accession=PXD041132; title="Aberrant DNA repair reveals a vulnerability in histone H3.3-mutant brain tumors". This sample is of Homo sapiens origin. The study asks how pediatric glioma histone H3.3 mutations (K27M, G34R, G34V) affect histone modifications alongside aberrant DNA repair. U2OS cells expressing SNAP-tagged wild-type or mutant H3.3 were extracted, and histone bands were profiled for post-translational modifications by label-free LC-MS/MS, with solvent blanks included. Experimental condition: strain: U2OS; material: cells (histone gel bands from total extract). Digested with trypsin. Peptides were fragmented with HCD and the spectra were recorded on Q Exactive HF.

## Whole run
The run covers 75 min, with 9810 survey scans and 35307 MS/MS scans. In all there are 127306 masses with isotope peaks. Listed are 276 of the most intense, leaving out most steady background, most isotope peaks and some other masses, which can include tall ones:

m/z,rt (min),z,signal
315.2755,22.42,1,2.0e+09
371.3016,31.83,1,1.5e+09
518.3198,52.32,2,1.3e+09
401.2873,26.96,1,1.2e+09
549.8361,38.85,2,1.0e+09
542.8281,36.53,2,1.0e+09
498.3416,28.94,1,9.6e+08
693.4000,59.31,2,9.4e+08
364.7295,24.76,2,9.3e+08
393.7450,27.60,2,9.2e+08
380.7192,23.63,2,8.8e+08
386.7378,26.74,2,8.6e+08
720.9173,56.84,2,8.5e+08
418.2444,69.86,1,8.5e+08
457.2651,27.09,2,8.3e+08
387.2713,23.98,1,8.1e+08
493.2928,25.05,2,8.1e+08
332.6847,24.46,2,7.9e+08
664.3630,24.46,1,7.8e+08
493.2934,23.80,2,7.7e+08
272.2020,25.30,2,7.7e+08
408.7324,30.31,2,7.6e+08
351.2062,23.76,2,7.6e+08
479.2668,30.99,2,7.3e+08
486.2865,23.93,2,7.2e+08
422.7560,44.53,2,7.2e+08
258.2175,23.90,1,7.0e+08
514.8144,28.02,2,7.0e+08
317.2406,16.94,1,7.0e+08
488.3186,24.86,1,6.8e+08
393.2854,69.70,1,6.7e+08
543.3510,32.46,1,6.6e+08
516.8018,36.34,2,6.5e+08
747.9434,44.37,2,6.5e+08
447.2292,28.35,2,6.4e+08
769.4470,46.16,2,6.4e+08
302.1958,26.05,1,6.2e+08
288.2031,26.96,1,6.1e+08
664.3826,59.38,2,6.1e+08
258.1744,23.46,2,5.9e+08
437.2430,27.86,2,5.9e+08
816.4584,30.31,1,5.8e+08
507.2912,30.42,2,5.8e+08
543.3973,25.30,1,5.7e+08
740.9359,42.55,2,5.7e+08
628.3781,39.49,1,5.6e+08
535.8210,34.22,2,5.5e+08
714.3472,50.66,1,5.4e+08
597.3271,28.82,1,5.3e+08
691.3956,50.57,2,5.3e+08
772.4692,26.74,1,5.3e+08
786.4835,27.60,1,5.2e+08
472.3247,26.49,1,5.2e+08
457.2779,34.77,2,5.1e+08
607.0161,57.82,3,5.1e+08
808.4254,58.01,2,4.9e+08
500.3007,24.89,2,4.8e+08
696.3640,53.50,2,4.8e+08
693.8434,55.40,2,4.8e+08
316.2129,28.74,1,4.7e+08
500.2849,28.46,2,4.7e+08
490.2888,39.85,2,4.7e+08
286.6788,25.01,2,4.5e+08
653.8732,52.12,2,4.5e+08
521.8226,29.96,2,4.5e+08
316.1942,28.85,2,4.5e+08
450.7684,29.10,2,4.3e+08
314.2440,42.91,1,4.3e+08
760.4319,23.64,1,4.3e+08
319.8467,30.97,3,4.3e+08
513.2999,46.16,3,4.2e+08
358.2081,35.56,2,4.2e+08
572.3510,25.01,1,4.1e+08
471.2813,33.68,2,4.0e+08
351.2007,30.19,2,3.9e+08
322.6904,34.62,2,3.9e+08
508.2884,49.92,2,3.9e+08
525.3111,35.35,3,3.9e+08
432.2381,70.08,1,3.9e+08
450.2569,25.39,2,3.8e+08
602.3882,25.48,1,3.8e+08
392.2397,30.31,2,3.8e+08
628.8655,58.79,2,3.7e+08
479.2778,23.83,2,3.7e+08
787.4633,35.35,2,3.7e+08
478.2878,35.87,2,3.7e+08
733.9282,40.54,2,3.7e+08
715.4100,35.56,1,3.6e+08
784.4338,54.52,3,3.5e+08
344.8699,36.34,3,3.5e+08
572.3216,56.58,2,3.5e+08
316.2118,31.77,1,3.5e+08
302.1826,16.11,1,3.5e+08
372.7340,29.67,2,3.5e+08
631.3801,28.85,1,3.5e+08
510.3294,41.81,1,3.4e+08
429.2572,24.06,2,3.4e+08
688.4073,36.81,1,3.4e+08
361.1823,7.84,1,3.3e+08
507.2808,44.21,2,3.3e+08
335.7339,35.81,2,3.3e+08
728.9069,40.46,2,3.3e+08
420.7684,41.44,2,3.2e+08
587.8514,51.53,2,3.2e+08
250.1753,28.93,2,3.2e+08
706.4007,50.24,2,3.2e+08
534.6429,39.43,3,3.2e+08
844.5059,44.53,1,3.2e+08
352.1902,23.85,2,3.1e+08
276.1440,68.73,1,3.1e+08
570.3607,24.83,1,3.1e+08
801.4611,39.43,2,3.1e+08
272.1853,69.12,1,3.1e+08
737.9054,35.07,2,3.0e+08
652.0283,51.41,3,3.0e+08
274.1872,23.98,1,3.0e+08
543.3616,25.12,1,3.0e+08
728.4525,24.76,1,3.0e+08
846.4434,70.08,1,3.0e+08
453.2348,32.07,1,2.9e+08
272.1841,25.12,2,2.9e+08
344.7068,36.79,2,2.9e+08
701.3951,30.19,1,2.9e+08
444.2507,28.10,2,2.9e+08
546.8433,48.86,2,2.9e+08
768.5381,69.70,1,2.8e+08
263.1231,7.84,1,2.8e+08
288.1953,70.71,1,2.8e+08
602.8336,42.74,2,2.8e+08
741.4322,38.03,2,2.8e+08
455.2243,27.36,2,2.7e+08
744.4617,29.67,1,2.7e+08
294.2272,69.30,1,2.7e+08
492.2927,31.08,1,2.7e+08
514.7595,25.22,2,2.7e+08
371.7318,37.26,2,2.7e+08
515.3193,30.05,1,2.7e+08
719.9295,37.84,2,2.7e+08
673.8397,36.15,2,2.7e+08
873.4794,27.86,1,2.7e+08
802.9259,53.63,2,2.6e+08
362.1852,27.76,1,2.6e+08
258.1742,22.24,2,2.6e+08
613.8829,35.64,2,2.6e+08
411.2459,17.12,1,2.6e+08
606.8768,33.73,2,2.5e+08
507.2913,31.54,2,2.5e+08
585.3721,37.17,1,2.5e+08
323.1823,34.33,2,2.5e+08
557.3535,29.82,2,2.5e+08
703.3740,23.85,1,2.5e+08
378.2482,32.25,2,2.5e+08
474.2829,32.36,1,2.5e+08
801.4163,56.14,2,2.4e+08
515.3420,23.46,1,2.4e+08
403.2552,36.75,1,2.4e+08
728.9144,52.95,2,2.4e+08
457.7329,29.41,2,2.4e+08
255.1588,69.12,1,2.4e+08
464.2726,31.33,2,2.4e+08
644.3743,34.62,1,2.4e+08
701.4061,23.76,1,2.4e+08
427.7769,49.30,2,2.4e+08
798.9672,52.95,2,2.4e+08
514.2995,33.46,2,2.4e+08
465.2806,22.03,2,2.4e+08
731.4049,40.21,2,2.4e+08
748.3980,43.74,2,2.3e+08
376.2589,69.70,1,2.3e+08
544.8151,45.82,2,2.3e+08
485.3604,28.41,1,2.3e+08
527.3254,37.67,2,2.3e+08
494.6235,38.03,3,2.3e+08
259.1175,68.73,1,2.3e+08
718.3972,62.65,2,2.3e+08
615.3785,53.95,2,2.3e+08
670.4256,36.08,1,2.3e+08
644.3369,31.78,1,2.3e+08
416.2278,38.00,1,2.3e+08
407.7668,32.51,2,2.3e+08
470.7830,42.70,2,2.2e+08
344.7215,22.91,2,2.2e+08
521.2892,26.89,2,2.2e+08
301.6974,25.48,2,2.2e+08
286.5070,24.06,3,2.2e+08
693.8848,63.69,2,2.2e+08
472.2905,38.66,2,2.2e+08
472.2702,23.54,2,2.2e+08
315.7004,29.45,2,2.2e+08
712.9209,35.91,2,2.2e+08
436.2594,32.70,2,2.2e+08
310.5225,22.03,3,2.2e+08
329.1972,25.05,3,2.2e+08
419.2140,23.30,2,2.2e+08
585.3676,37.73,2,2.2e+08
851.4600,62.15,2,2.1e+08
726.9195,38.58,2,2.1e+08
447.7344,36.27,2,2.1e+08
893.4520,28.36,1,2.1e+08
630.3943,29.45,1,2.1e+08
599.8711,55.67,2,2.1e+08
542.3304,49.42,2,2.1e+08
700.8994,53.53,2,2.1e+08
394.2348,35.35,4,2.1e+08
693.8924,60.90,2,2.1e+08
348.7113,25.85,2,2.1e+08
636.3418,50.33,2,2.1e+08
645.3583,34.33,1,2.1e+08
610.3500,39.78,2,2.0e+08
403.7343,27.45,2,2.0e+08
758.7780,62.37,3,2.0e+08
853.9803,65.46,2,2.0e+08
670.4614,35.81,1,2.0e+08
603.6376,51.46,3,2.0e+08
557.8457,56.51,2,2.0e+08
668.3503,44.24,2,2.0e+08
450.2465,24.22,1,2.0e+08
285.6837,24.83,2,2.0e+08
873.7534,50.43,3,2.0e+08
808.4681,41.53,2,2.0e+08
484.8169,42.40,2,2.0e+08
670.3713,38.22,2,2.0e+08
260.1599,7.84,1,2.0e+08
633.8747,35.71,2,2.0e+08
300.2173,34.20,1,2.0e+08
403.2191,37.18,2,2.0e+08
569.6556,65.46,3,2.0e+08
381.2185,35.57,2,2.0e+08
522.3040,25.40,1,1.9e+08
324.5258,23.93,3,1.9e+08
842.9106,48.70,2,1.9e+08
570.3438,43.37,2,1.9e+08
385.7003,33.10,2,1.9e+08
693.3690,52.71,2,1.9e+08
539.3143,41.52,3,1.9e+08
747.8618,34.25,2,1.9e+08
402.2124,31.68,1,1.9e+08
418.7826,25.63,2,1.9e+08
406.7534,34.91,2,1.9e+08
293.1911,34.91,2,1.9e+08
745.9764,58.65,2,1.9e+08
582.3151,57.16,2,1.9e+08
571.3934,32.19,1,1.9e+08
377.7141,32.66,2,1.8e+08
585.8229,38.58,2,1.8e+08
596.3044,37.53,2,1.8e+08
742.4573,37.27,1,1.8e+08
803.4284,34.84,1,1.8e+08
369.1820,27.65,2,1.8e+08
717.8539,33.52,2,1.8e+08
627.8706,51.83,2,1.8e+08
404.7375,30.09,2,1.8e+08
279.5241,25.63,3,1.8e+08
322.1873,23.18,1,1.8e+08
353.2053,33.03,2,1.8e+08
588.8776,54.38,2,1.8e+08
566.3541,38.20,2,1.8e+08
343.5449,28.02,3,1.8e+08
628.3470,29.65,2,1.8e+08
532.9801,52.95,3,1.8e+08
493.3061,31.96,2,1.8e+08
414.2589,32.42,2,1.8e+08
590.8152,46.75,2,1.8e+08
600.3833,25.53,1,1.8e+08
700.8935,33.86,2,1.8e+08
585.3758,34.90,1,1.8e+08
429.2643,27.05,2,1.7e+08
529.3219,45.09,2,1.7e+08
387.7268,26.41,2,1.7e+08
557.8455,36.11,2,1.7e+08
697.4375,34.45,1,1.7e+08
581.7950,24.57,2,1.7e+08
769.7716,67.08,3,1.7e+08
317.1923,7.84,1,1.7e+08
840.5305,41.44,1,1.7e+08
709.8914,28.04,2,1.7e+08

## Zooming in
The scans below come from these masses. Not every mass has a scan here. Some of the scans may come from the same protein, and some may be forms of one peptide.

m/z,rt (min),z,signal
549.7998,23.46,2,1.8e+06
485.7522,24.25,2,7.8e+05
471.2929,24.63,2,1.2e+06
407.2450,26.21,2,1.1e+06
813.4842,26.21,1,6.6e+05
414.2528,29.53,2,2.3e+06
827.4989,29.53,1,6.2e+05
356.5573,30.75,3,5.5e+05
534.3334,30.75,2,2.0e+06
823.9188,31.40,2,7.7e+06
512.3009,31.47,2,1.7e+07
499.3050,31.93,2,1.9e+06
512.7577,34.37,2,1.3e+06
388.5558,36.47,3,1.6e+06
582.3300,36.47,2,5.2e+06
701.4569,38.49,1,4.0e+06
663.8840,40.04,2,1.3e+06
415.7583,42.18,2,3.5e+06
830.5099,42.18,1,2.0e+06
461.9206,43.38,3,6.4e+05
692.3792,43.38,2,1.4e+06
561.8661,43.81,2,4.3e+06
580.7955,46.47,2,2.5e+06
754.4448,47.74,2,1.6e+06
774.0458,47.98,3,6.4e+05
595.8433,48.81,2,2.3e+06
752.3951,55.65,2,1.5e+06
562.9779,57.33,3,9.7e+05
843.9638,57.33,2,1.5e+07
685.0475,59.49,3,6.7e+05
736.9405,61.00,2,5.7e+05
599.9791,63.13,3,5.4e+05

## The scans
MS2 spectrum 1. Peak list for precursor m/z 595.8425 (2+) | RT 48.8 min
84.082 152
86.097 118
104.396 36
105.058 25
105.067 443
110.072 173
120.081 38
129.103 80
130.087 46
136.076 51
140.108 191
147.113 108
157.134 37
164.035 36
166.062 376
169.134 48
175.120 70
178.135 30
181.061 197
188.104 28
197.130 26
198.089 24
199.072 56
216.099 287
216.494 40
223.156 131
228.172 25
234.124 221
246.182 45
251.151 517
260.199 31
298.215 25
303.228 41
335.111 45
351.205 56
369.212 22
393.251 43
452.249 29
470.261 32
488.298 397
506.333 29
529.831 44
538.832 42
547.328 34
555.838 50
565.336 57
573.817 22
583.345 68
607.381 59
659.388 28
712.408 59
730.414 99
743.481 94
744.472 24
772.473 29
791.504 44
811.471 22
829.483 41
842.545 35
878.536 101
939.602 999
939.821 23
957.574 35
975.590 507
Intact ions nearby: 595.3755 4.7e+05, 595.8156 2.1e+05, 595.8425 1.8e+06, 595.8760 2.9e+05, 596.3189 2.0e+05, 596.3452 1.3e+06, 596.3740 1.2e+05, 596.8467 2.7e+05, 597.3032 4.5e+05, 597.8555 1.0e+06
Top candidate: SQPSK(prop)TLFVK, strong
Fragment matches:
* 84.082 = immonium K-NH3
* 86.097 = immonium L/I
* 120.081 = immonium F
* 129.103 = y1-H2O+
* 130.087 = y1-NH3+
* 147.113 = y1+
* 188.104 = a2+
* 198.089 = b2-H2O+
* 199.072 = b2-NH3+
* 216.099 = b2+
* 228.172 = y2-H2O+
* 246.182 = y2+
* 351.205 = PSK(prop)-H2O internal
* 369.212 = PSK(prop) internal
* 393.251 = y3+
* 470.261 = PSK(prop)T internal
* 488.298 = y8++
* 506.333 = y4+
* 583.345 = PSK(prop)TL internal
* 607.381 = y5+
* 730.414 = PSK(prop)TLF internal
* 791.504 = y6+
* 878.536 = y7+
* 957.574 = y8-H2O+
* 975.590 = y8+

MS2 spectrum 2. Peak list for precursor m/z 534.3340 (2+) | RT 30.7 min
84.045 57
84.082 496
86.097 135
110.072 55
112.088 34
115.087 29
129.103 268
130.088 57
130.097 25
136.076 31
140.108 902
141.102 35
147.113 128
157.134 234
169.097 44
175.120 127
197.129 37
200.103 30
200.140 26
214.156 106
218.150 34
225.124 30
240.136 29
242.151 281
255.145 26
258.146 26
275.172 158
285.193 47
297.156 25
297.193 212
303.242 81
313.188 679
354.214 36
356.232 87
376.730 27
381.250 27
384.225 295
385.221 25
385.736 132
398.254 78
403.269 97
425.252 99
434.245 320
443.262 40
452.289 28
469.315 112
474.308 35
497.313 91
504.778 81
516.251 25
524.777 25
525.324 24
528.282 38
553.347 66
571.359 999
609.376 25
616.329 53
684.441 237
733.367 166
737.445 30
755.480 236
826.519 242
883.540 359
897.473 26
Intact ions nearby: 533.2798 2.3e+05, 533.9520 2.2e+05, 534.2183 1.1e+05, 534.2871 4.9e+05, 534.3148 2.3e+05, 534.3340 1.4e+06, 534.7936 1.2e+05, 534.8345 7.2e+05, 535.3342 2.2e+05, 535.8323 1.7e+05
Top candidate: K(prop)GAAIPAKGAK, strong; or (prop)-KGAAIPAKGAK, very weak
Fragment matches under the best match:
* 84.082 = immonium K-NH3
* 86.097 = immonium L/I
* 129.103 = y1-H2O+
* 130.088 = y1-NH3+
* 141.102 = PA-CO internal
* 147.113 = y1+
* 157.134 = a1+
* 169.097 = PA internal
* 200.103 = GAA internal
* 200.140 = y2-H2O+
* 214.156 = a2+
* 218.150 = y2+
* 225.124 = b2-NH3+
* 242.151 = b2+
* 258.146 = y3-NH3+
* 275.172 = y3+
* 285.193 = a3+
* 297.193 = PAK internal
* 313.188 = b3+
* 354.214 = PAKG internal
* 356.232 = a4+
* 384.225 = b4+
* 403.269 = y4+
* 425.252 = PAKGA internal
* 469.315 = a5+
* 474.308 = y5+
* 497.313 = b5+
* 525.324 = p-H2O++
* 571.359 = y6+
* 684.441 = y7+
* 755.480 = y8+
* 826.519 = y9+
* 883.540 = y10+

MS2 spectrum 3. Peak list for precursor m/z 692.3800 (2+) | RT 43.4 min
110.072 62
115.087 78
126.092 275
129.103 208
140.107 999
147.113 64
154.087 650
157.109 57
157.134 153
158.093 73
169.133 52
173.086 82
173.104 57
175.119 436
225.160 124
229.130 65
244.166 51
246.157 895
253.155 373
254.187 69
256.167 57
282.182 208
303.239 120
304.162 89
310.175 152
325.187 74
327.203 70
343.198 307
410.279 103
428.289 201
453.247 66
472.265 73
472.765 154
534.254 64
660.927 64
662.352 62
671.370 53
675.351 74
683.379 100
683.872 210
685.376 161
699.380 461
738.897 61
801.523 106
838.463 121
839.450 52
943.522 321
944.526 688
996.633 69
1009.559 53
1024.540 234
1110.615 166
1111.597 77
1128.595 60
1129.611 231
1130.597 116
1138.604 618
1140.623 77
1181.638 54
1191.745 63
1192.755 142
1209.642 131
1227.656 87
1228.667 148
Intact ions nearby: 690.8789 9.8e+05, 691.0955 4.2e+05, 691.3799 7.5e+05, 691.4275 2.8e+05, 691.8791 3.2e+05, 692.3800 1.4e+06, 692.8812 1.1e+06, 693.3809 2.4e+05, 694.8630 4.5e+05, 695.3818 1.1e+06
Top candidate: SAK(prop)WRPGGIEAR, strong
Fragment matches:
* 157.109 = y1-H2O+
* 158.093 = y1-NH3+
* 175.119 = y1+
* 229.130 = y2-NH3+
* 246.157 = y2+
* 325.187 = b3-H2O+
* 343.198 = b3+
* 683.379 = p-H2O++
* 683.872 = p-NH3++
* 685.376 = b5+
* 699.380 = y7+
* 839.450 = b7+
* 1009.559 = b9+
* 1024.540 = y9-NH3+
* 1110.615 = a10+
* 1138.604 = b10+
* 1181.638 = a11+
* 1209.642 = b11+

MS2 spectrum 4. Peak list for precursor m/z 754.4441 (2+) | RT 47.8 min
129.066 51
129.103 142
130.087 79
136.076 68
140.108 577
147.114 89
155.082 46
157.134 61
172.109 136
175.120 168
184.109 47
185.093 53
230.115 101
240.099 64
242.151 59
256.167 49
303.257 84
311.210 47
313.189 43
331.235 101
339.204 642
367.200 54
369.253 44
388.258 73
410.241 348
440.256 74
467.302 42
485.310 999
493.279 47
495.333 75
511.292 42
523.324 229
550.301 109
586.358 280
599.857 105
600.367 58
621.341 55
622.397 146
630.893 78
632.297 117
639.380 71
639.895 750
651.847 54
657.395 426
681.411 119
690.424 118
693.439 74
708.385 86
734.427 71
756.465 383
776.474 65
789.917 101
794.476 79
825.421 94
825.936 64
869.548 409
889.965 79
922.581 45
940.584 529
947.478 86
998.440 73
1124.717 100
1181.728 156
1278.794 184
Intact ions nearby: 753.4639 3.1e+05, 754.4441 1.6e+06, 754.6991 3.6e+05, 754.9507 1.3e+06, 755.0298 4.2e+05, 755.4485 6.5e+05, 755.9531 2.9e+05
Top candidate: GATPGK(prop)ALVATPGK(prop)K, strong
Fragment matches:
* 129.066 = b2+
* 129.103 = y1-H2O+
* 130.087 = y1-NH3+
* 147.114 = y1+
* 155.082 = PG internal
* 230.115 = b3+
* 242.151 = GK(prop) internal
* 256.167 = K(prop)A internal
* 313.189 = GK(prop)A internal
* 331.235 = y2+
* 339.204 = PGK(prop) internal
* 369.253 = K(prop)AL internal
* 388.258 = y3+
* 410.241 = PGK(prop)A internal
* 440.256 = TPGK(prop) internal
* 467.302 = y4-H2O+
* 485.310 = y4+
* 523.324 = PGK(prop)AL internal
* 550.301 = b6-H2O+
* 586.358 = y5+
* 621.341 = b7-H2O+
* 622.397 = PGK(prop)ALV internal
* 630.893 = y12-H2O++
* 639.380 = y6-H2O+
* 639.895 = y12++
* 657.395 = y6+
* 681.411 = y13-H2O++
* 690.424 = y13++
* 734.427 = b8-H2O+
* 756.465 = y7+
* 869.548 = y8+
* 922.581 = y9-H2O+
* 940.584 = y9+
* 1124.717 = y10+
* 1181.728 = y11+
* 1278.794 = y12+

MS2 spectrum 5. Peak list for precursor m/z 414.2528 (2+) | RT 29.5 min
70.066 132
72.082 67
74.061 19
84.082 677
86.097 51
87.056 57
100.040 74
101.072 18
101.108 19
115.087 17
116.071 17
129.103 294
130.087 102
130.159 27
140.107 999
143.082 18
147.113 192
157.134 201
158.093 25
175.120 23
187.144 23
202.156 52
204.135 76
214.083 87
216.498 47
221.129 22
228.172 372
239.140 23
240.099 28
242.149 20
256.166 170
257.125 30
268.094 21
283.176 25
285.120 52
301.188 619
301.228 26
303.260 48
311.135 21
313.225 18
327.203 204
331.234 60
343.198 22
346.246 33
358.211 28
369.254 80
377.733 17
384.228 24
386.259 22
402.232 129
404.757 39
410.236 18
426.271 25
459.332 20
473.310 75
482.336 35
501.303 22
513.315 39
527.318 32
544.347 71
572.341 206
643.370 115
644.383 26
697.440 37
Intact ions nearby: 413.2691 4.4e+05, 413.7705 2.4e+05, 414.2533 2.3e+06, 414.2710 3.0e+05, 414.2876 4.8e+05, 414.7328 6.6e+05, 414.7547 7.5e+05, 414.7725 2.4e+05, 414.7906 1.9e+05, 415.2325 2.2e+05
Top candidate: K(prop)AAVTPGK, strong
Fragment matches:
* 70.066 = immonium P
* 72.082 = immonium V
* 74.061 = immonium T
* 84.082 = immonium K-NH3
* 101.108 = immonium K
* 115.087 = AA-CO internal
* 129.103 = y1-H2O+
* 130.087 = y1-NH3+
* 143.082 = AA internal
* 147.113 = y1+
* 157.134 = a1+
* 204.135 = y2+
* 228.172 = a2+
* 239.140 = b2-NH3+
* 242.149 = y5-H2O++
* 256.166 = b2+
* 283.176 = y3-H2O+
* 301.188 = y3+
* 327.203 = b3+
* 343.198 = AAVT internal
* 384.228 = y4-H2O+
* 402.232 = y4+
* 426.271 = b4+
* 501.303 = y5+
* 527.318 = b5+
* 572.341 = y6+
* 643.370 = y7+

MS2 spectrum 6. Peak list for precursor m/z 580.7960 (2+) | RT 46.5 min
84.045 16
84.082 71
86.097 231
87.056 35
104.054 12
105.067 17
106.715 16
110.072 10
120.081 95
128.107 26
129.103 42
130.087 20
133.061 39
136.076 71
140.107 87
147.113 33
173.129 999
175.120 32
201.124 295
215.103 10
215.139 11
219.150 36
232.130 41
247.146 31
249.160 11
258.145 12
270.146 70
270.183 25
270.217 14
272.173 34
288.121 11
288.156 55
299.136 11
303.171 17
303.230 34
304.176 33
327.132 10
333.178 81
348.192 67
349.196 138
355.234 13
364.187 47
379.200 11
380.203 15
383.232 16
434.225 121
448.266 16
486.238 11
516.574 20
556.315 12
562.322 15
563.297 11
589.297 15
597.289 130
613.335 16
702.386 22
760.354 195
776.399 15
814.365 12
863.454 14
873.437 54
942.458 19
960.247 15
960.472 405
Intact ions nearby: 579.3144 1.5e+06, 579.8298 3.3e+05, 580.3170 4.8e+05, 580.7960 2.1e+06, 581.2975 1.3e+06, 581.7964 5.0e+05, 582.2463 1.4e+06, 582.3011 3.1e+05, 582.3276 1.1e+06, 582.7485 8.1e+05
Top candidate: SISLYYTGEK, very strong
Fragment matches:
* 84.045 = immonium E-H2O
* 84.082 = immonium K-NH3
* 86.097 = immonium L/I
* 129.103 = y1-H2O+
* 130.087 = y1-NH3+
* 136.076 = immonium Y
* 147.113 = y1+
* 173.129 = a2+
* 201.124 = b2+
* 258.145 = y2-H2O+
* 270.146 = b3-H2O+
* 288.121 = TGE internal
* 288.156 = b3+
* 327.132 = YY internal
* 333.178 = y3+
* 364.187 = SLY internal
* 383.232 = b4-H2O+
* 434.225 = y4+
* 597.289 = y5+
* 760.354 = y6+
* 873.437 = y7+
* 942.458 = y8-H2O+
* 960.472 = y8+

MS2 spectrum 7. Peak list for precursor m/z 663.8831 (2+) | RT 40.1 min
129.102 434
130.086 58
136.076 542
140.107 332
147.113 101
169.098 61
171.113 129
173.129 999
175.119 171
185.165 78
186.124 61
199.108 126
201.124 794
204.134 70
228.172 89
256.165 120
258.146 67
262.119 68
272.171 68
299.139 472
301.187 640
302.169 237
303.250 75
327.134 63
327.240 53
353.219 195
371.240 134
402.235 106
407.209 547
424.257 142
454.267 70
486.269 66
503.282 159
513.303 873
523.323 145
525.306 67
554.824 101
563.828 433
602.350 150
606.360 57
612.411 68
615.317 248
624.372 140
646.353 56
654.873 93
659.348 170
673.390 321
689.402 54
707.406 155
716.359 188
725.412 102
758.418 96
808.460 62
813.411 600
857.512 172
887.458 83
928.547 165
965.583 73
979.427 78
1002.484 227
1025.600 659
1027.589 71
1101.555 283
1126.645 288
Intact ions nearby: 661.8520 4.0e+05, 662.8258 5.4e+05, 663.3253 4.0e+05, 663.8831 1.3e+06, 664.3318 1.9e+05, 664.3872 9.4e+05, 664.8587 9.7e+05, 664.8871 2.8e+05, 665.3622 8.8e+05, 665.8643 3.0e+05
Top candidate: TVTPAK(prop)AVTTPGK, strong
Fragment matches:
* 129.102 = y1-H2O+
* 130.086 = y1-NH3+
* 147.113 = y1+
* 169.098 = PA internal
* 171.113 = AV internal
* 173.129 = a2+
* 186.124 = y2-H2O+
* 199.108 = TP internal
* 201.124 = b2+
* 204.134 = y2+
* 228.172 = AK(prop)-CO internal
* 256.165 = AK(prop) internal
* 301.187 = y3+
* 302.169 = b3+
* 353.219 = PAK(prop) internal
* 402.235 = y4+
* 424.257 = PAK(prop)A internal
* 454.267 = b9-H2O++
* 503.282 = y5+
* 513.303 = y10++
* 523.323 = PAK(prop)AV internal
* 554.824 = y11-H2O++
* 563.828 = y11++
* 602.350 = y6+
* 624.372 = PAK(prop)AVT internal
* 654.873 = p-H2O++
* 673.390 = y7+
* 707.406 = b7-H2O+
* 725.412 = b7+
* 857.512 = y8+
* 928.547 = y9+
* 1025.600 = y10+
* 1126.645 = y11+

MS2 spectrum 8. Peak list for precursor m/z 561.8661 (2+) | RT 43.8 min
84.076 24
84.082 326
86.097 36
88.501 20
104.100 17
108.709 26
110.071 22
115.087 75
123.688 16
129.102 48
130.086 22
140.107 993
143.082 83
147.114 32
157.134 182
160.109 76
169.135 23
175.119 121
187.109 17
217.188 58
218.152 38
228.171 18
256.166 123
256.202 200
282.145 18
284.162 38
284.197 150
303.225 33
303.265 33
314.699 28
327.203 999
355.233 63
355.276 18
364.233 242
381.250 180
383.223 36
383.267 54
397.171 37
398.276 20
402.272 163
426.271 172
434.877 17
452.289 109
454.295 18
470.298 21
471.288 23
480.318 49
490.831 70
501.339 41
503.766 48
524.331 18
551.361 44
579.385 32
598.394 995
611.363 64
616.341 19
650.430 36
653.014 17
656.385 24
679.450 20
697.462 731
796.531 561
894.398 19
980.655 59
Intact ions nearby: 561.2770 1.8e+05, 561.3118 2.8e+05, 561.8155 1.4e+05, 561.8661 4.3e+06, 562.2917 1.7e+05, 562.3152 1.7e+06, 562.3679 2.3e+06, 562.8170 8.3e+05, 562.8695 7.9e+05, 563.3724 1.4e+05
Top candidate: AAK(prop)VVPVK(prop)AK, strong
Fragment matches:
* 84.082 = immonium K-NH3
* 115.087 = a2+
* 129.102 = y1-H2O+
* 130.086 = y1-NH3+
* 143.082 = b2+
* 147.114 = y1+
* 218.152 = y2+
* 228.171 = AK(prop)-CO internal
* 256.166 = AK(prop) internal
* 256.202 = K(prop)V-CO internal
* 284.197 = K(prop)V internal
* 327.203 = b3+
* 355.233 = AK(prop)V internal
* 381.250 = PVK(prop) internal
* 383.267 = K(prop)VV internal
* 398.276 = a4+
* 402.272 = y3+
* 426.271 = b4+
* 452.289 = PVK(prop)A internal
* 480.318 = K(prop)VVP internal
* 490.831 = y8++
* 501.339 = y4+
* 598.394 = y5+
* 697.462 = y6+
* 796.531 = y7+
* 980.655 = y8+

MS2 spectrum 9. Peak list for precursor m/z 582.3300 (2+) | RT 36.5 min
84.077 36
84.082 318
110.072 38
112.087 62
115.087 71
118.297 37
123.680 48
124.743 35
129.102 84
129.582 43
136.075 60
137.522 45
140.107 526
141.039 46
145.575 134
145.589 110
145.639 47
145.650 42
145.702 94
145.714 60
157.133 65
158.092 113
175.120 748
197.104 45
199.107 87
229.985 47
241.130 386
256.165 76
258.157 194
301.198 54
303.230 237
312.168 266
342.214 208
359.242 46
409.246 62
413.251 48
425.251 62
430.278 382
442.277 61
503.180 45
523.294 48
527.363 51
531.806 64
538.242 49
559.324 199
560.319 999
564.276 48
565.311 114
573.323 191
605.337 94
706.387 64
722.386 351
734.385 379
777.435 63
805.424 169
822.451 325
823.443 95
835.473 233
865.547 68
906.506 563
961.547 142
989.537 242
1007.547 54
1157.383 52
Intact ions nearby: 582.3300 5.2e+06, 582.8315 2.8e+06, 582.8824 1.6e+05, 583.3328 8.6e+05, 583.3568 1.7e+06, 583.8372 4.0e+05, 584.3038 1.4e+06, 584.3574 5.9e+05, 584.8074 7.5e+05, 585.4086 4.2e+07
Top candidate: TRALYEAK(prop)R, strong
Fragment matches:
* 112.087 = immonium R-NH3
* 136.075 = immonium Y
* 158.092 = y1-NH3+
* 175.120 = y1+
* 241.130 = b2-NH3+
* 256.165 = AK(prop) internal
* 258.157 = b2+
* 301.198 = a3+
* 312.168 = b3-NH3+
* 342.214 = y2-NH3+
* 359.242 = y2+
* 413.251 = y3-NH3+
* 425.251 = b4-NH3+
* 430.278 = y3+
* 442.277 = b4+
* 523.294 = y8-NH3++
* 531.806 = y8++
* 559.324 = y4+
* 573.323 = p-H2O++
* 605.337 = b5+
* 706.387 = a6+
* 722.386 = y5+
* 734.385 = b6+
* 805.424 = b7+
* 835.473 = y6+
* 906.506 = y7+
* 961.547 = a8+
* 989.537 = b8+

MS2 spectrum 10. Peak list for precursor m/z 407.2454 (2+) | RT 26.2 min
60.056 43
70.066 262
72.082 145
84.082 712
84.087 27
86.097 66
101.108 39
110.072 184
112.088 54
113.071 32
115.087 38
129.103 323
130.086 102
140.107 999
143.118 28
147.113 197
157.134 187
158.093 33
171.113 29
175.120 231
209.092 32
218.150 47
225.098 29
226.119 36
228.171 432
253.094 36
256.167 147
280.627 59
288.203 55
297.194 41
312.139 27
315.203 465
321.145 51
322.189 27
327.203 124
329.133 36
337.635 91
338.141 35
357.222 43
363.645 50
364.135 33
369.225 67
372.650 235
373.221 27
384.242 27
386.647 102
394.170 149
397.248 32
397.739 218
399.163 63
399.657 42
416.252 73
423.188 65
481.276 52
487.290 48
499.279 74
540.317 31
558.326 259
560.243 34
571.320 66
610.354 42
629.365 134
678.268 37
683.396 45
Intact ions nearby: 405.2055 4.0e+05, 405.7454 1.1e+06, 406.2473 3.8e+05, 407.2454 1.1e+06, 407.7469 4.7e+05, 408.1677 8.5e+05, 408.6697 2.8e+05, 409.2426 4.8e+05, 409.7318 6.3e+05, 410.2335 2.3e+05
Top candidate: K(prop)AAATPAK, strong
Fragment matches:
* 70.066 = immonium P
* 84.082 = immonium K-NH3
* 101.108 = immonium K
* 129.103 = y1-H2O+
* 130.086 = y1-NH3+
* 147.113 = y1+
* 157.134 = a1+
* 218.150 = y2+
* 228.171 = a2+
* 256.167 = b2+
* 297.194 = y3-H2O+
* 315.203 = y3+
* 327.203 = b3+
* 416.252 = y4+
* 481.276 = b5-H2O+
* 487.290 = y5+
* 540.317 = y6-H2O+
* 558.326 = y6+
* 629.365 = y7+

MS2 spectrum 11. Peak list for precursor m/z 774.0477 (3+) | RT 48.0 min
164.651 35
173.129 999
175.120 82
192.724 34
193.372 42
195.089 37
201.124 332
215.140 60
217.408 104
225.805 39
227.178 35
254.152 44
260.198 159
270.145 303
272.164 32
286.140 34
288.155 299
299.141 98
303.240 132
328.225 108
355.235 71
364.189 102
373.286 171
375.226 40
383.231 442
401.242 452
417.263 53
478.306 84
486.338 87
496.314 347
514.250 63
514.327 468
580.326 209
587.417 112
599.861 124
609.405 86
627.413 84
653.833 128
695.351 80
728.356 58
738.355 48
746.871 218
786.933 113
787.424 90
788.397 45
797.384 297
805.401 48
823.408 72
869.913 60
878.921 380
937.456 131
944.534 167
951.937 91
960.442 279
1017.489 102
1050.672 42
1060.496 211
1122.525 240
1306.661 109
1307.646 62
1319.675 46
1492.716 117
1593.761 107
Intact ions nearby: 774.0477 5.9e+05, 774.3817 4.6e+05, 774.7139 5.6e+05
Against scan 6, the neutral mass is about 1159.54 Da heavier. Shared peaks include scan 6's b2+ and b3+. Shifted by that mass: that scan's y1+ to 1306.661 (y11+ here), y3+ to 1492.716 (y13+ here), y4+ to 1593.761 (y14+ here).
Top candidate: SISLYYTGEK(prop)GQNQDYRGGK, strong
Fragment matches:
* 173.129 = a2+
* 201.124 = b2+
* 270.145 = b3-H2O+
* 288.155 = b3+
* 364.189 = SLY internal
* 383.231 = b4-H2O+
* 401.242 = b4+
* 417.263 = y4+
* 580.326 = y5+
* 653.833 = y11++
* 695.351 = y6+
* 738.355 = y13-NH3++
* 746.871 = y13++
* 797.384 = y14++
* 805.401 = y7-H2O+
* 823.408 = y7+
* 869.913 = y15-H2O++
* 878.921 = y15++
* 937.456 = y8+
* 951.937 = y16-NH3++
* 960.442 = y16++
* 1060.496 = y18++
* 1122.525 = y10+
* 1306.661 = y11+
* 1492.716 = y13+
* 1593.761 = y14+

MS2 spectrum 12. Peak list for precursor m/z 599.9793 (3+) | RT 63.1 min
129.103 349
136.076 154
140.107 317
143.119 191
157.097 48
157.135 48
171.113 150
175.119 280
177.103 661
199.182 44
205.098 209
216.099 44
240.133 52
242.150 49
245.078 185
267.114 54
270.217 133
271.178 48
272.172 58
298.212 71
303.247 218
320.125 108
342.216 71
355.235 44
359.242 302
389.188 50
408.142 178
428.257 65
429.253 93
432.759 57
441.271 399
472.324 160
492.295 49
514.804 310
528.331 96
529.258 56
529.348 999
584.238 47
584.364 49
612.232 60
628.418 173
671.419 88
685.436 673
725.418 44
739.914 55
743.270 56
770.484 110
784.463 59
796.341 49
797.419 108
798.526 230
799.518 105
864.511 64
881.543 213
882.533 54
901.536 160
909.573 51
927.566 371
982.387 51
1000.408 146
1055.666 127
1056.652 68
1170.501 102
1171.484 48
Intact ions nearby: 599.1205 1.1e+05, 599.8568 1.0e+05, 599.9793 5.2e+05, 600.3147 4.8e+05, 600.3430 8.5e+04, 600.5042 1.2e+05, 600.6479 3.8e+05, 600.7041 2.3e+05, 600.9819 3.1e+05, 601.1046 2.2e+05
Top candidate: GFDEYMKELGVGIALR, very strong
Fragment matches:
* 129.103 = GV-CO internal
* 136.076 = immonium Y
* 143.119 = LG-CO internal
* 157.097 = GV internal
* 171.113 = LG internal
* 175.119 = y1+
* 177.103 = a2+
* 205.098 = b2+
* 242.150 = GIA internal
* 245.078 = DE internal
* 271.178 = y2-NH3+
* 298.212 = IAL internal
* 320.125 = b3+
* 342.216 = y3-NH3+
* 355.235 = GIAL internal
* 359.242 = y3+
* 389.188 = MKE internal
* 408.142 = DEY internal
* 472.324 = y4+
* 528.331 = y10++
* 529.348 = y5+
* 584.238 = a5+
* 612.232 = b5+
* 628.418 = y6+
* 685.436 = y7+
* 739.914 = y13++
* 743.270 = b6+
* 797.419 = y14++
* 798.526 = y8+
* 927.566 = y9+
* 982.387 = b8-H2O+
* 1000.408 = b8+
* 1055.666 = y10+
* 1170.501 = b10+

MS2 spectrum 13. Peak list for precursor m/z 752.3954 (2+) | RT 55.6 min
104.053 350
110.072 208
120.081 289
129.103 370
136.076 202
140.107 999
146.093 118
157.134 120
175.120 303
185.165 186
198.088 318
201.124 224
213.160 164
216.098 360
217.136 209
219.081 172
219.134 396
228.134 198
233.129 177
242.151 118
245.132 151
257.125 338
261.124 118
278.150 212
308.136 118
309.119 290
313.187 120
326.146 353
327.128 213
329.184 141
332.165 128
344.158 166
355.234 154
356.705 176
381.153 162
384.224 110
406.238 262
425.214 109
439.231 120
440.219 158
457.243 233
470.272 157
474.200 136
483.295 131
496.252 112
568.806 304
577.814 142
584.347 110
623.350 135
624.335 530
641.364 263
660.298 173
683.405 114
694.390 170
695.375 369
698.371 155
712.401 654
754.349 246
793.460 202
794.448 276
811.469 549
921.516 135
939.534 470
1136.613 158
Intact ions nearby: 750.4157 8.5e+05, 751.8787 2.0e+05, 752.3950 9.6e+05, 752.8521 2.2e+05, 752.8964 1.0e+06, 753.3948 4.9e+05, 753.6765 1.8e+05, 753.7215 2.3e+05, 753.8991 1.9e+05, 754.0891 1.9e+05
Top candidate: QSLQK(prop)AVQQSMLS, strong
Fragment matches:
* 104.053 = immonium M
* 198.088 = b2-H2O+
* 201.124 = y2-H2O+
* 216.098 = b2+
* 217.136 = ML-CO internal
* 219.081 = SM internal
* 219.134 = y2+
* 228.134 = VQ internal
* 242.151 = LQ internal
* 245.132 = ML internal
* 257.125 = QQ internal
* 313.187 = QK(prop) internal
* 326.146 = QQS-H2O internal
* 329.184 = b3+
* 332.165 = y3-H2O+
* 344.158 = QQS internal
* 355.234 = K(prop)AV internal
* 356.705 = b6++
* 384.224 = QK(prop)A internal
* 406.238 = b7++
* 439.231 = b4-H2O+
* 440.219 = b4-NH3+
* 457.243 = b4+
* 470.272 = b8++
* 483.295 = QK(prop)AV internal
* 568.806 = b10-H2O++
* 577.814 = b10++
* 623.350 = b5-H2O+
* 624.335 = b5-NH3+
* 641.364 = b5+
* 694.390 = b6-H2O+
* 695.375 = b6-NH3+
* 712.401 = b6+
* 793.460 = b7-H2O+
* 794.448 = b7-NH3+
* 811.469 = b7+
* 921.516 = b8-H2O+
* 939.534 = b8+
* 1136.613 = b10-H2O+

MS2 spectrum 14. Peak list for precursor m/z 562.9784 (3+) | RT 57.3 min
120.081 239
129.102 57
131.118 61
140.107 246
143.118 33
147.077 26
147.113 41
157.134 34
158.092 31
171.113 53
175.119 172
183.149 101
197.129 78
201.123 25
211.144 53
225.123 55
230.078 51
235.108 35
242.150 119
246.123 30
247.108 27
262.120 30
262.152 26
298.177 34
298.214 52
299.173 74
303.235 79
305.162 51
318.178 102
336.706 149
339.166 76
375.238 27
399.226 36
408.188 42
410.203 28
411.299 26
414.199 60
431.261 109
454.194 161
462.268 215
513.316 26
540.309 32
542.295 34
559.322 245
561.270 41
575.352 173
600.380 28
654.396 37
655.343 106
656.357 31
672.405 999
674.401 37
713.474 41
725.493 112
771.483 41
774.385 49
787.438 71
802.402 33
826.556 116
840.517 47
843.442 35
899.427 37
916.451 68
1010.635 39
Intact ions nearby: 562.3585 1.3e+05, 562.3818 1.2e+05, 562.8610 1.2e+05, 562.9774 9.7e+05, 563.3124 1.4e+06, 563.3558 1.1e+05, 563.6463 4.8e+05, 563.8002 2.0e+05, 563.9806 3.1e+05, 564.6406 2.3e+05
Top candidate: LQGGK(prop)DFNVPLSISR, strong
Fragment matches:
* 120.081 = immonium F
* 158.092 = y1-NH3+
* 175.119 = y1+
* 183.149 = PL-CO internal
* 197.129 = VP internal
* 201.123 = LS internal
* 211.144 = PL internal
* 225.123 = b2-NH3+
* 242.150 = b2+
* 262.120 = FN internal
* 262.152 = y2+
* 298.177 = PLS internal
* 299.173 = b3+
* 336.706 = y6++
* 339.166 = b4-NH3+
* 375.238 = y3+
* 414.199 = GGK(prop)D internal
* 462.268 = y4+
* 540.309 = b5+
* 561.270 = K(prop)DFN internal
* 575.352 = y5+
* 654.396 = y6-H2O+
* 655.343 = b6+
* 672.405 = y6+
* 771.483 = y7+
* 802.402 = b7+
* 899.427 = b8-NH3+
* 916.451 = b8+

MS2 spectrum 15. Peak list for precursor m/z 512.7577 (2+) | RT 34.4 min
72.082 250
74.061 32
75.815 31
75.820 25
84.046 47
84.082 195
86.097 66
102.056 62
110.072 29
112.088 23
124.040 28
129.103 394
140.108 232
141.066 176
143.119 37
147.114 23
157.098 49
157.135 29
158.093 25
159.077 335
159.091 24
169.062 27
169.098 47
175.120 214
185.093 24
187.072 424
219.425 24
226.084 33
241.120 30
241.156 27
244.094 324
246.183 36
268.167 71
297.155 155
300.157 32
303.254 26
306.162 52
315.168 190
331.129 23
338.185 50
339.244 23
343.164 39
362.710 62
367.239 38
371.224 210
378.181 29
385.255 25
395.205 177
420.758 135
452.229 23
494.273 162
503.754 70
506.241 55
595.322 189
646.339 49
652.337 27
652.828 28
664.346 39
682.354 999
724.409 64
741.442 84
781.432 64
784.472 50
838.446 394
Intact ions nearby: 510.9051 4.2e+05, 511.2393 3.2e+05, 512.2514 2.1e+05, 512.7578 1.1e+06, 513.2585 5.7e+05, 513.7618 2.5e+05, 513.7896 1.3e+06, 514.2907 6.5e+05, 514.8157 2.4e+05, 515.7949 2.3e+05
Top candidate: GEGVSTVGYR, very strong
Fragment matches:
* 72.082 = immonium V
* 74.061 = immonium T
* 84.046 = immonium E-H2O
* 102.056 = immonium E
* 112.088 = immonium R-NH3
* 129.103 = GV-CO internal
* 157.098 = GV internal
* 158.093 = y1-NH3+
* 159.077 = a2+
* 169.062 = b2-H2O+
* 175.120 = y1+
* 187.072 = b2+
* 226.084 = b3-H2O+
* 244.094 = b3+
* 315.168 = a4+
* 338.185 = y2+
* 343.164 = b4+
* 378.181 = y3-NH3+
* 395.205 = y3+
* 494.273 = y4+
* 503.754 = p-H2O++
* 595.322 = y5+
* 664.346 = y6-H2O+
* 682.354 = y6+
* 838.446 = y8+

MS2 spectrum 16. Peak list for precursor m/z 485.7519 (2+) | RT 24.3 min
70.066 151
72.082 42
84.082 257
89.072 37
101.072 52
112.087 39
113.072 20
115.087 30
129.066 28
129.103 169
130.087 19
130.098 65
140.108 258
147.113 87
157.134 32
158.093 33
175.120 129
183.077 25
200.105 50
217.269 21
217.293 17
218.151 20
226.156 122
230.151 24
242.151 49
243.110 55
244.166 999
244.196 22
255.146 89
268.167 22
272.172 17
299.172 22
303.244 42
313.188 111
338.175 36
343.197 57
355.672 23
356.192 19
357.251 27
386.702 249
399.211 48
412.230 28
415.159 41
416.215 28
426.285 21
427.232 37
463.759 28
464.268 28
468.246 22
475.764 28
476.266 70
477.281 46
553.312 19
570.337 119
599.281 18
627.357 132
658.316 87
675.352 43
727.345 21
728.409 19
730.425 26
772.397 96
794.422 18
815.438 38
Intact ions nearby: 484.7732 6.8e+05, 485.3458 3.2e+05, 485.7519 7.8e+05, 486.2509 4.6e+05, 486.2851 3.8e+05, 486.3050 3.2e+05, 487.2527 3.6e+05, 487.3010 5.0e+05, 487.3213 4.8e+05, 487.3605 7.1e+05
Top candidate: AGK(prop)NQGDPK, strong
Fragment matches:
* 70.066 = immonium P
* 84.082 = immonium K-NH3
* 101.072 = a2+
* 129.066 = b2+
* 129.103 = y1-H2O+
* 130.087 = y1-NH3+
* 147.113 = y1+
* 226.156 = y2-H2O+
* 244.166 = y2+
* 313.188 = b3+
* 356.192 = GK(prop)N internal
* 415.159 = NQGD internal
* 416.215 = y4+
* 427.232 = b4+
* 658.316 = y6+
* 727.345 = b7+

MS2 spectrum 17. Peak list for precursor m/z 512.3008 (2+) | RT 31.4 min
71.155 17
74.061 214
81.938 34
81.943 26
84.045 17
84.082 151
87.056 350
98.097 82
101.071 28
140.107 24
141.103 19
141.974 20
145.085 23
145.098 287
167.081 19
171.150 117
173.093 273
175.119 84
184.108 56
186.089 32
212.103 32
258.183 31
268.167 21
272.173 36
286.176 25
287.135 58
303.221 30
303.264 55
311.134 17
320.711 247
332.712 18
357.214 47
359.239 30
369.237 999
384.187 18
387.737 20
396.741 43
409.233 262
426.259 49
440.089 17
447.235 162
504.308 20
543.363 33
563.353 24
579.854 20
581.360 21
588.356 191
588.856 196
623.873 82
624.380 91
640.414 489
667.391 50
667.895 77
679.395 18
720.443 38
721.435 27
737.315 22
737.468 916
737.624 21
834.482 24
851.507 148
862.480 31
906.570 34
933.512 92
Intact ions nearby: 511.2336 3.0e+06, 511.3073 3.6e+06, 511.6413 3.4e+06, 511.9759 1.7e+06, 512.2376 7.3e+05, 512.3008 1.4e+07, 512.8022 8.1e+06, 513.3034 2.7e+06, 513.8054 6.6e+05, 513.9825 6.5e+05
Top candidate: TANPPK(prop)K(prop)R, strong
Fragment matches:
* 74.061 = a1+
* 87.056 = immonium N
* 145.098 = a2+
* 173.093 = b2+
* 175.119 = y1+
* 184.108 = NP-CO internal
* 186.089 = AN internal
* 212.103 = NP internal
* 287.135 = b3+
* 320.711 = y4++
* 359.239 = y2+
* 369.237 = y5++
* 384.187 = b4+
* 426.259 = y6++
* 543.363 = y3+
* 563.353 = PPK(prop)K(prop) internal
* 640.414 = y4+
* 720.443 = y5-NH3+
* 737.468 = y5+
* 834.482 = y6-NH3+
* 851.507 = y6+

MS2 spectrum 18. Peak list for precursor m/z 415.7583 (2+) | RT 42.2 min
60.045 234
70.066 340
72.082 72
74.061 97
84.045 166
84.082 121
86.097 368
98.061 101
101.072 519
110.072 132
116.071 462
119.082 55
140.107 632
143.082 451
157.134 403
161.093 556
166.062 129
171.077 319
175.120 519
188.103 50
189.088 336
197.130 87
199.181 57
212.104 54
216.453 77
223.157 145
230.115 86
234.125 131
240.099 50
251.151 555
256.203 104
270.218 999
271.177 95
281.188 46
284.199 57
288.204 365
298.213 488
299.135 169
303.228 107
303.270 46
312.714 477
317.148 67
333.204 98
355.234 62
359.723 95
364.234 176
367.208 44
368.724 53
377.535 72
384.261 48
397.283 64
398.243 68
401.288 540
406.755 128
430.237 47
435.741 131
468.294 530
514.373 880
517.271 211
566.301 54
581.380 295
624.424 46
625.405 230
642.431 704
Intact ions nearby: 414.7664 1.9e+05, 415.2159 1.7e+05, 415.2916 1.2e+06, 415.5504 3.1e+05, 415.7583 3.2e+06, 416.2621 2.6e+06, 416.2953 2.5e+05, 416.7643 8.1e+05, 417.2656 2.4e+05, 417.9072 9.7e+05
Top candidate: STQLLLR, very strong
Fragment matches:
* 60.045 = a1+
* 74.061 = immonium T
* 84.045 = immonium Q-NH3
* 86.097 = immonium L/I
* 101.072 = immonium Q
* 161.093 = a2+
* 171.077 = b2-H2O+
* 175.120 = y1+
* 189.088 = b2+
* 271.177 = y2-NH3+
* 288.204 = y2+
* 299.135 = b3-H2O+
* 317.148 = b3+
* 355.234 = QLL internal
* 384.261 = y3-NH3+
* 401.288 = y3+
* 406.755 = p-H2O++
* 514.373 = y4+
* 625.405 = y5-NH3+
* 642.431 = y5+

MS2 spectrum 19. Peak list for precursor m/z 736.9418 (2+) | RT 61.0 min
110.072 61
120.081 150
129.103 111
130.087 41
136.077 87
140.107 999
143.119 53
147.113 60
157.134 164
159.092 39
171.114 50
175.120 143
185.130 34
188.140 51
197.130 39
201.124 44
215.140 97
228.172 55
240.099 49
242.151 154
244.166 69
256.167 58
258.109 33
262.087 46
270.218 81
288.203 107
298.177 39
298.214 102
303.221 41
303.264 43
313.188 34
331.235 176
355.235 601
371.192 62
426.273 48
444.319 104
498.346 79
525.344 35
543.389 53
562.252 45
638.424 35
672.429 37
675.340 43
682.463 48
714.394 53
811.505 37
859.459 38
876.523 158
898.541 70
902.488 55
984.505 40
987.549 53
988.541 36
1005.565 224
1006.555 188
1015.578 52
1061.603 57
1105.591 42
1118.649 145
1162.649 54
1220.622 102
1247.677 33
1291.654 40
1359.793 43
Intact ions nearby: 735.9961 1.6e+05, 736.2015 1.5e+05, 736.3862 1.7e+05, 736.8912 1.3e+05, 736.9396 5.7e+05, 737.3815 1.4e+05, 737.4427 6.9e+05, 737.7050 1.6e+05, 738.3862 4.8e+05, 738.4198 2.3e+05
Top candidate: IGK(prop)IEGFEVLK(prop)K, strong
Fragment matches:
* 120.081 = immonium F
* 129.103 = y1-H2O+
* 130.087 = y1-NH3+
* 143.119 = a2+
* 147.113 = y1+
* 171.114 = b2+
* 331.235 = y2+
* 355.235 = b3+
* 444.319 = y3+
* 543.389 = y4+
* 672.429 = y5+
* 876.523 = y7+
* 987.549 = y8-H2O+
* 988.541 = y8-NH3+
* 1005.565 = y8+
* 1118.649 = y9+
* 1359.793 = y11+

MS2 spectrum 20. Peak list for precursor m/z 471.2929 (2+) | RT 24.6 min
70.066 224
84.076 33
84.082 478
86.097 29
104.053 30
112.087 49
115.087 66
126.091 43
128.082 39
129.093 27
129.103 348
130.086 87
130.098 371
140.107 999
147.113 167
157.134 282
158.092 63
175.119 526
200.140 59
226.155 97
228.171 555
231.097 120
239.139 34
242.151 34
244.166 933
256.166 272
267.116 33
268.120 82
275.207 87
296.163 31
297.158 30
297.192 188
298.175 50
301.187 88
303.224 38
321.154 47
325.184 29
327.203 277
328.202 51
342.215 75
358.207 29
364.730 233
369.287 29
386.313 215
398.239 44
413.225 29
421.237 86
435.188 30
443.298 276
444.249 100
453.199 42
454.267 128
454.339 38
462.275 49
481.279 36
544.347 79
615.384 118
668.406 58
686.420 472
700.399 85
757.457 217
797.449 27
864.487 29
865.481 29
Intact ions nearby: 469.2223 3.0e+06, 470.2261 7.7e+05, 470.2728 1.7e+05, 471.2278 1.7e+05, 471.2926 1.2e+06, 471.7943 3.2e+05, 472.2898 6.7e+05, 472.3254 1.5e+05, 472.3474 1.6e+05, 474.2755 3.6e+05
Compared with scan 10, the neutral mass is about 128.09 Da heavier. Recurring here: scan 10's b2+, b3+ and y1+. Moved by the same mass: that scan's y3+ to 443.298 (y4+ here), y4+ to 544.347 (y5+ here), y5+ to 615.384 (y6+ here), y6+ to 686.420 (y7+ here), y7+ to 757.457 (y8+ here).
Top candidate: K(prop)AAATPAKK, strong
Fragment matches:
* 70.066 = immonium P
* 84.082 = immonium K-NH3
* 129.103 = y1-H2O+
* 130.086 = y1-NH3+
* 147.113 = y1+
* 157.134 = a1+
* 228.171 = a2+
* 239.139 = b2-NH3+
* 256.166 = b2+
* 275.207 = y2+
* 297.192 = PAK internal
* 325.184 = b7-H2O++
* 327.203 = b3+
* 398.239 = b4+
* 443.298 = y4+
* 481.279 = b5-H2O+
* 544.347 = y5+
* 615.384 = y6+
* 668.406 = y7-H2O+
* 686.420 = y7+
* 757.457 = y8+

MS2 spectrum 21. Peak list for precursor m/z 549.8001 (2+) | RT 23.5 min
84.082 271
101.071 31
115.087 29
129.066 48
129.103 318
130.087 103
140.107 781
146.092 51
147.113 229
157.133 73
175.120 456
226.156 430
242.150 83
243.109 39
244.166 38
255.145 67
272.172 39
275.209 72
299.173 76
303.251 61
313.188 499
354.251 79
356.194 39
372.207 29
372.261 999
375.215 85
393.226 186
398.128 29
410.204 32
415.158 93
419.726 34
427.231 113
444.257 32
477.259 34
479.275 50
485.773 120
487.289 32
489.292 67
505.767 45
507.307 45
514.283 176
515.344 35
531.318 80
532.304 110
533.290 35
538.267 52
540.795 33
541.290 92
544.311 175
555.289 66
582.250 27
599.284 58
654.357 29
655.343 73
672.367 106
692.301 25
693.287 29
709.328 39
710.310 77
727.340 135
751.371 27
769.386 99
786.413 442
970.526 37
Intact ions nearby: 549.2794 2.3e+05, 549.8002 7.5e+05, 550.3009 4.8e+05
Against scan 16, this peptide measures about 128.10 Da heavier. Recurring here: scan 16's b2+, b3+, b4+, b7+ and y1+. Moved by the same mass: that scan's y2+ to 372.261 (y3+ here), y4+ to 544.311 (y5+ here), y6+ to 786.413 (y7+ here).
Top candidate: AGK(prop)NQGDPKK, strong
Fragment matches:
* 84.082 = immonium K-NH3
* 101.071 = a2+
* 129.066 = b2+
* 129.103 = y1-H2O+
* 130.087 = y1-NH3+
* 147.113 = y1+
* 226.156 = PK internal
* 242.150 = GK(prop) internal
* 243.109 = NQ internal
* 275.209 = y2+
* 299.173 = K(prop)N internal
* 313.188 = b3+
* 354.251 = y3-H2O+
* 356.194 = GK(prop)N internal
* 372.261 = y3+
* 410.204 = b4-NH3+
* 415.158 = NQGD internal
* 427.231 = b4+
* 477.259 = y8-NH3++
* 485.773 = y8++
* 487.289 = y4+
* 505.767 = y9-NH3++
* 514.283 = y9++
* 538.267 = b5-NH3+
* 540.795 = p-H2O++
* 541.290 = p-NH3++
* 544.311 = y5+
* 555.289 = b5+
* 654.357 = y6-H2O+
* 655.343 = y6-NH3+
* 672.367 = y6+
* 709.328 = b7-H2O+
* 710.310 = b7-NH3+
* 727.340 = b7+
* 769.386 = y7-NH3+
* 786.413 = y7+
* 970.526 = y8+

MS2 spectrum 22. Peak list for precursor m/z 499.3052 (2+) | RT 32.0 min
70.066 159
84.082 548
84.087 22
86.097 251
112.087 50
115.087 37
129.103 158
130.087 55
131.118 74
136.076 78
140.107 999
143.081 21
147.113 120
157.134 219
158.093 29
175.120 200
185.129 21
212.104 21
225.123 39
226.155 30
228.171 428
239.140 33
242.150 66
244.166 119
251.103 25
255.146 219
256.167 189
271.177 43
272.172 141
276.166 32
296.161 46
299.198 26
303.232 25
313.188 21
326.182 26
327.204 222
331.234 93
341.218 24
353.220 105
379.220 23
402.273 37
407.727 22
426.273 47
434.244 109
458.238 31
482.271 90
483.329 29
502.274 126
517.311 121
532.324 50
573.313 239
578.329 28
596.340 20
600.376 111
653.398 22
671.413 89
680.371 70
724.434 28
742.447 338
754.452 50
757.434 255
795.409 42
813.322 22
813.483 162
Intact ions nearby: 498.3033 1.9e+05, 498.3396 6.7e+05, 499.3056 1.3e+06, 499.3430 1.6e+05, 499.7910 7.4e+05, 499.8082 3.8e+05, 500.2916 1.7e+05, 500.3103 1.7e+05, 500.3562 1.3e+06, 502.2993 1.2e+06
Compared with scan 20, this peptide measures about 56.02 Da heavier. Recurring here: scan 20's b2+, b3+ and y1+. Moved by the same mass: that scan's y2+ to 331.234, y5+ to 600.376, y6+ to 671.413, y7+ to 742.447, y8+ to 813.483.
Top candidate: K(prop)AAATPAK(prop)K, strong; or (prop)-KAAATPAK(prop)K, very weak
Fragment matches under the best match:
* 70.066 = immonium P
* 84.082 = immonium K-NH3
* 129.103 = y1-H2O+
* 130.087 = y1-NH3+
* 147.113 = y1+
* 157.134 = a1+
* 228.171 = a2+
* 239.140 = b2-NH3+
* 256.167 = b2+
* 327.204 = b3+
* 331.234 = y2+
* 353.220 = PAK(prop) internal
* 402.273 = y3+
* 578.329 = b6-H2O+
* 596.340 = b6+
* 600.376 = y5+
* 653.398 = y6-H2O+
* 671.413 = y6+
* 724.434 = y7-H2O+
* 742.447 = y7+
* 813.483 = y8+

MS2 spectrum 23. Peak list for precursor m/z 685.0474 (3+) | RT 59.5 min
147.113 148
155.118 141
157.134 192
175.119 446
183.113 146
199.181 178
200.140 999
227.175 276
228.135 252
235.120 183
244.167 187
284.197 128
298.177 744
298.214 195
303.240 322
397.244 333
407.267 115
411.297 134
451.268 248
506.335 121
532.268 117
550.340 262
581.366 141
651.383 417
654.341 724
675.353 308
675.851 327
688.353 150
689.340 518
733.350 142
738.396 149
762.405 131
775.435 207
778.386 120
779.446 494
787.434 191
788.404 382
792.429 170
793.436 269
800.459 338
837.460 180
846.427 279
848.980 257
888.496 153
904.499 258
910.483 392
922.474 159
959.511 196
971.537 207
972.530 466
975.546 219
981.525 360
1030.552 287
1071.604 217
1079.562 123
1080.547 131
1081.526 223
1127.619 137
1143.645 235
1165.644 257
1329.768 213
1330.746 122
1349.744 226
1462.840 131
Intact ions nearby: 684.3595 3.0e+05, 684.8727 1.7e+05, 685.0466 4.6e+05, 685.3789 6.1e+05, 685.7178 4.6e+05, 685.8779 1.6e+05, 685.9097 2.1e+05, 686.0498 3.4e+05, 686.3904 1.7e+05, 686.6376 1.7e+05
Top candidate: NIEPHLK(prop)K(prop)AMQTVYLR, strong
Fragment matches:
* 175.119 = y1+
* 200.140 = a2+
* 228.135 = b2+
* 451.268 = y3+
* 550.340 = y4+
* 651.383 = y5+
* 779.446 = y6+
* 793.436 = b13-NH3++
* 800.459 = y12++
* 848.980 = y13++
* 888.496 = b7+
* 904.499 = y14-H2O++
* 910.483 = y7+
* 981.525 = y8+
* 1143.645 = b9+
* 1165.644 = y9+
* 1462.840 = y11+

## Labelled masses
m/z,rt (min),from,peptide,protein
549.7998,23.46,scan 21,AGK(prop)NQGDPKK,NCL
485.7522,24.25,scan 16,AGK(prop)NQGDPK,NCL
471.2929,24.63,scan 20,K(prop)AAATPAKK,NCL
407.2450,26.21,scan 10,K(prop)AAATPAK,NCL
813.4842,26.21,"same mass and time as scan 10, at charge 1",K(prop)AAATPAK,NCL
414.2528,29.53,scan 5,K(prop)AAVTPGK,NCL
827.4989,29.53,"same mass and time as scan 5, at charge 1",K(prop)AAVTPGK,NCL
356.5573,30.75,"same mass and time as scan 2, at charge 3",K(prop)GAAIPAKGAK (site uncertain),NCL
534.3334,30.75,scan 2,K(prop)GAAIPAKGAK (site uncertain),NCL
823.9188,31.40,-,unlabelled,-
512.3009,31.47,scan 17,TANPPK(prop)K(prop)R,PPP1CB
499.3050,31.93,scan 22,K(prop)AAATPAK(prop)K (site uncertain),NCL
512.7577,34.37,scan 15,GEGVSTVGYR,CCDC59
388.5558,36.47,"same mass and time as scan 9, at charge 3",TRALYEAK(prop)R,ITGA3
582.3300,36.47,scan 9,TRALYEAK(prop)R,ITGA3
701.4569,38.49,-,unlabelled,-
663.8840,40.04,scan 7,TVTPAK(prop)AVTTPGK,NCL
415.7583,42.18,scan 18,STQLLLR,H3Y1 (or a close relative)
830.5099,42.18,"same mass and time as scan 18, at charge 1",STQLLLR,H3Y1 (or a close relative)
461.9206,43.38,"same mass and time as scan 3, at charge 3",SAK(prop)WRPGGIEAR,CCDC59
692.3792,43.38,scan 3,SAK(prop)WRPGGIEAR,CCDC59
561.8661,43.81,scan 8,AAK(prop)VVPVK(prop)AK,NCL
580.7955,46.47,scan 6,SISLYYTGEK,NCL
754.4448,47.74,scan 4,GATPGK(prop)ALVATPGK(prop)K,NCL
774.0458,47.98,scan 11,SISLYYTGEK(prop)GQNQDYRGGK,NCL
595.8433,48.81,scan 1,SQPSK(prop)TLFVK,NCL
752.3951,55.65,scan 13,QSLQK(prop)AVQQSMLS,TAX1BP3
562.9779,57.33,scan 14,LQGGK(prop)DFNVPLSISR,PDLIM7
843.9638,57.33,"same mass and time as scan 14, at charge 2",LQGGK(prop)DFNVPLSISR,PDLIM7
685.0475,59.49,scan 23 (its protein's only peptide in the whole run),NIEPHLK(prop)K(prop)AMQTVYLR,ORC5 (rests on one peptide)
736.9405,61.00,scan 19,IGK(prop)IEGFEVLK(prop)K,PPP1R7
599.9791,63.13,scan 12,GFDEYMKELGVGIALR,FABP5

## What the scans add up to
- Scans 1, 2, 4, 5, 6, 7, 8, 10, 11, 16, 20, 21 and 22: 12 peptides of Nucleolin (NCL, P19338). These scans cover residues 7-16, 80-109, 111-135, 221-230, 458-477 and 568-577 of its 710 residues.
- Scans 3 and 15: 2 peptides of Thyroid transcription factor 1-associated protein 26 (CCDC59, Q9P031). These scans cover residues 7-28 of its 241 residues.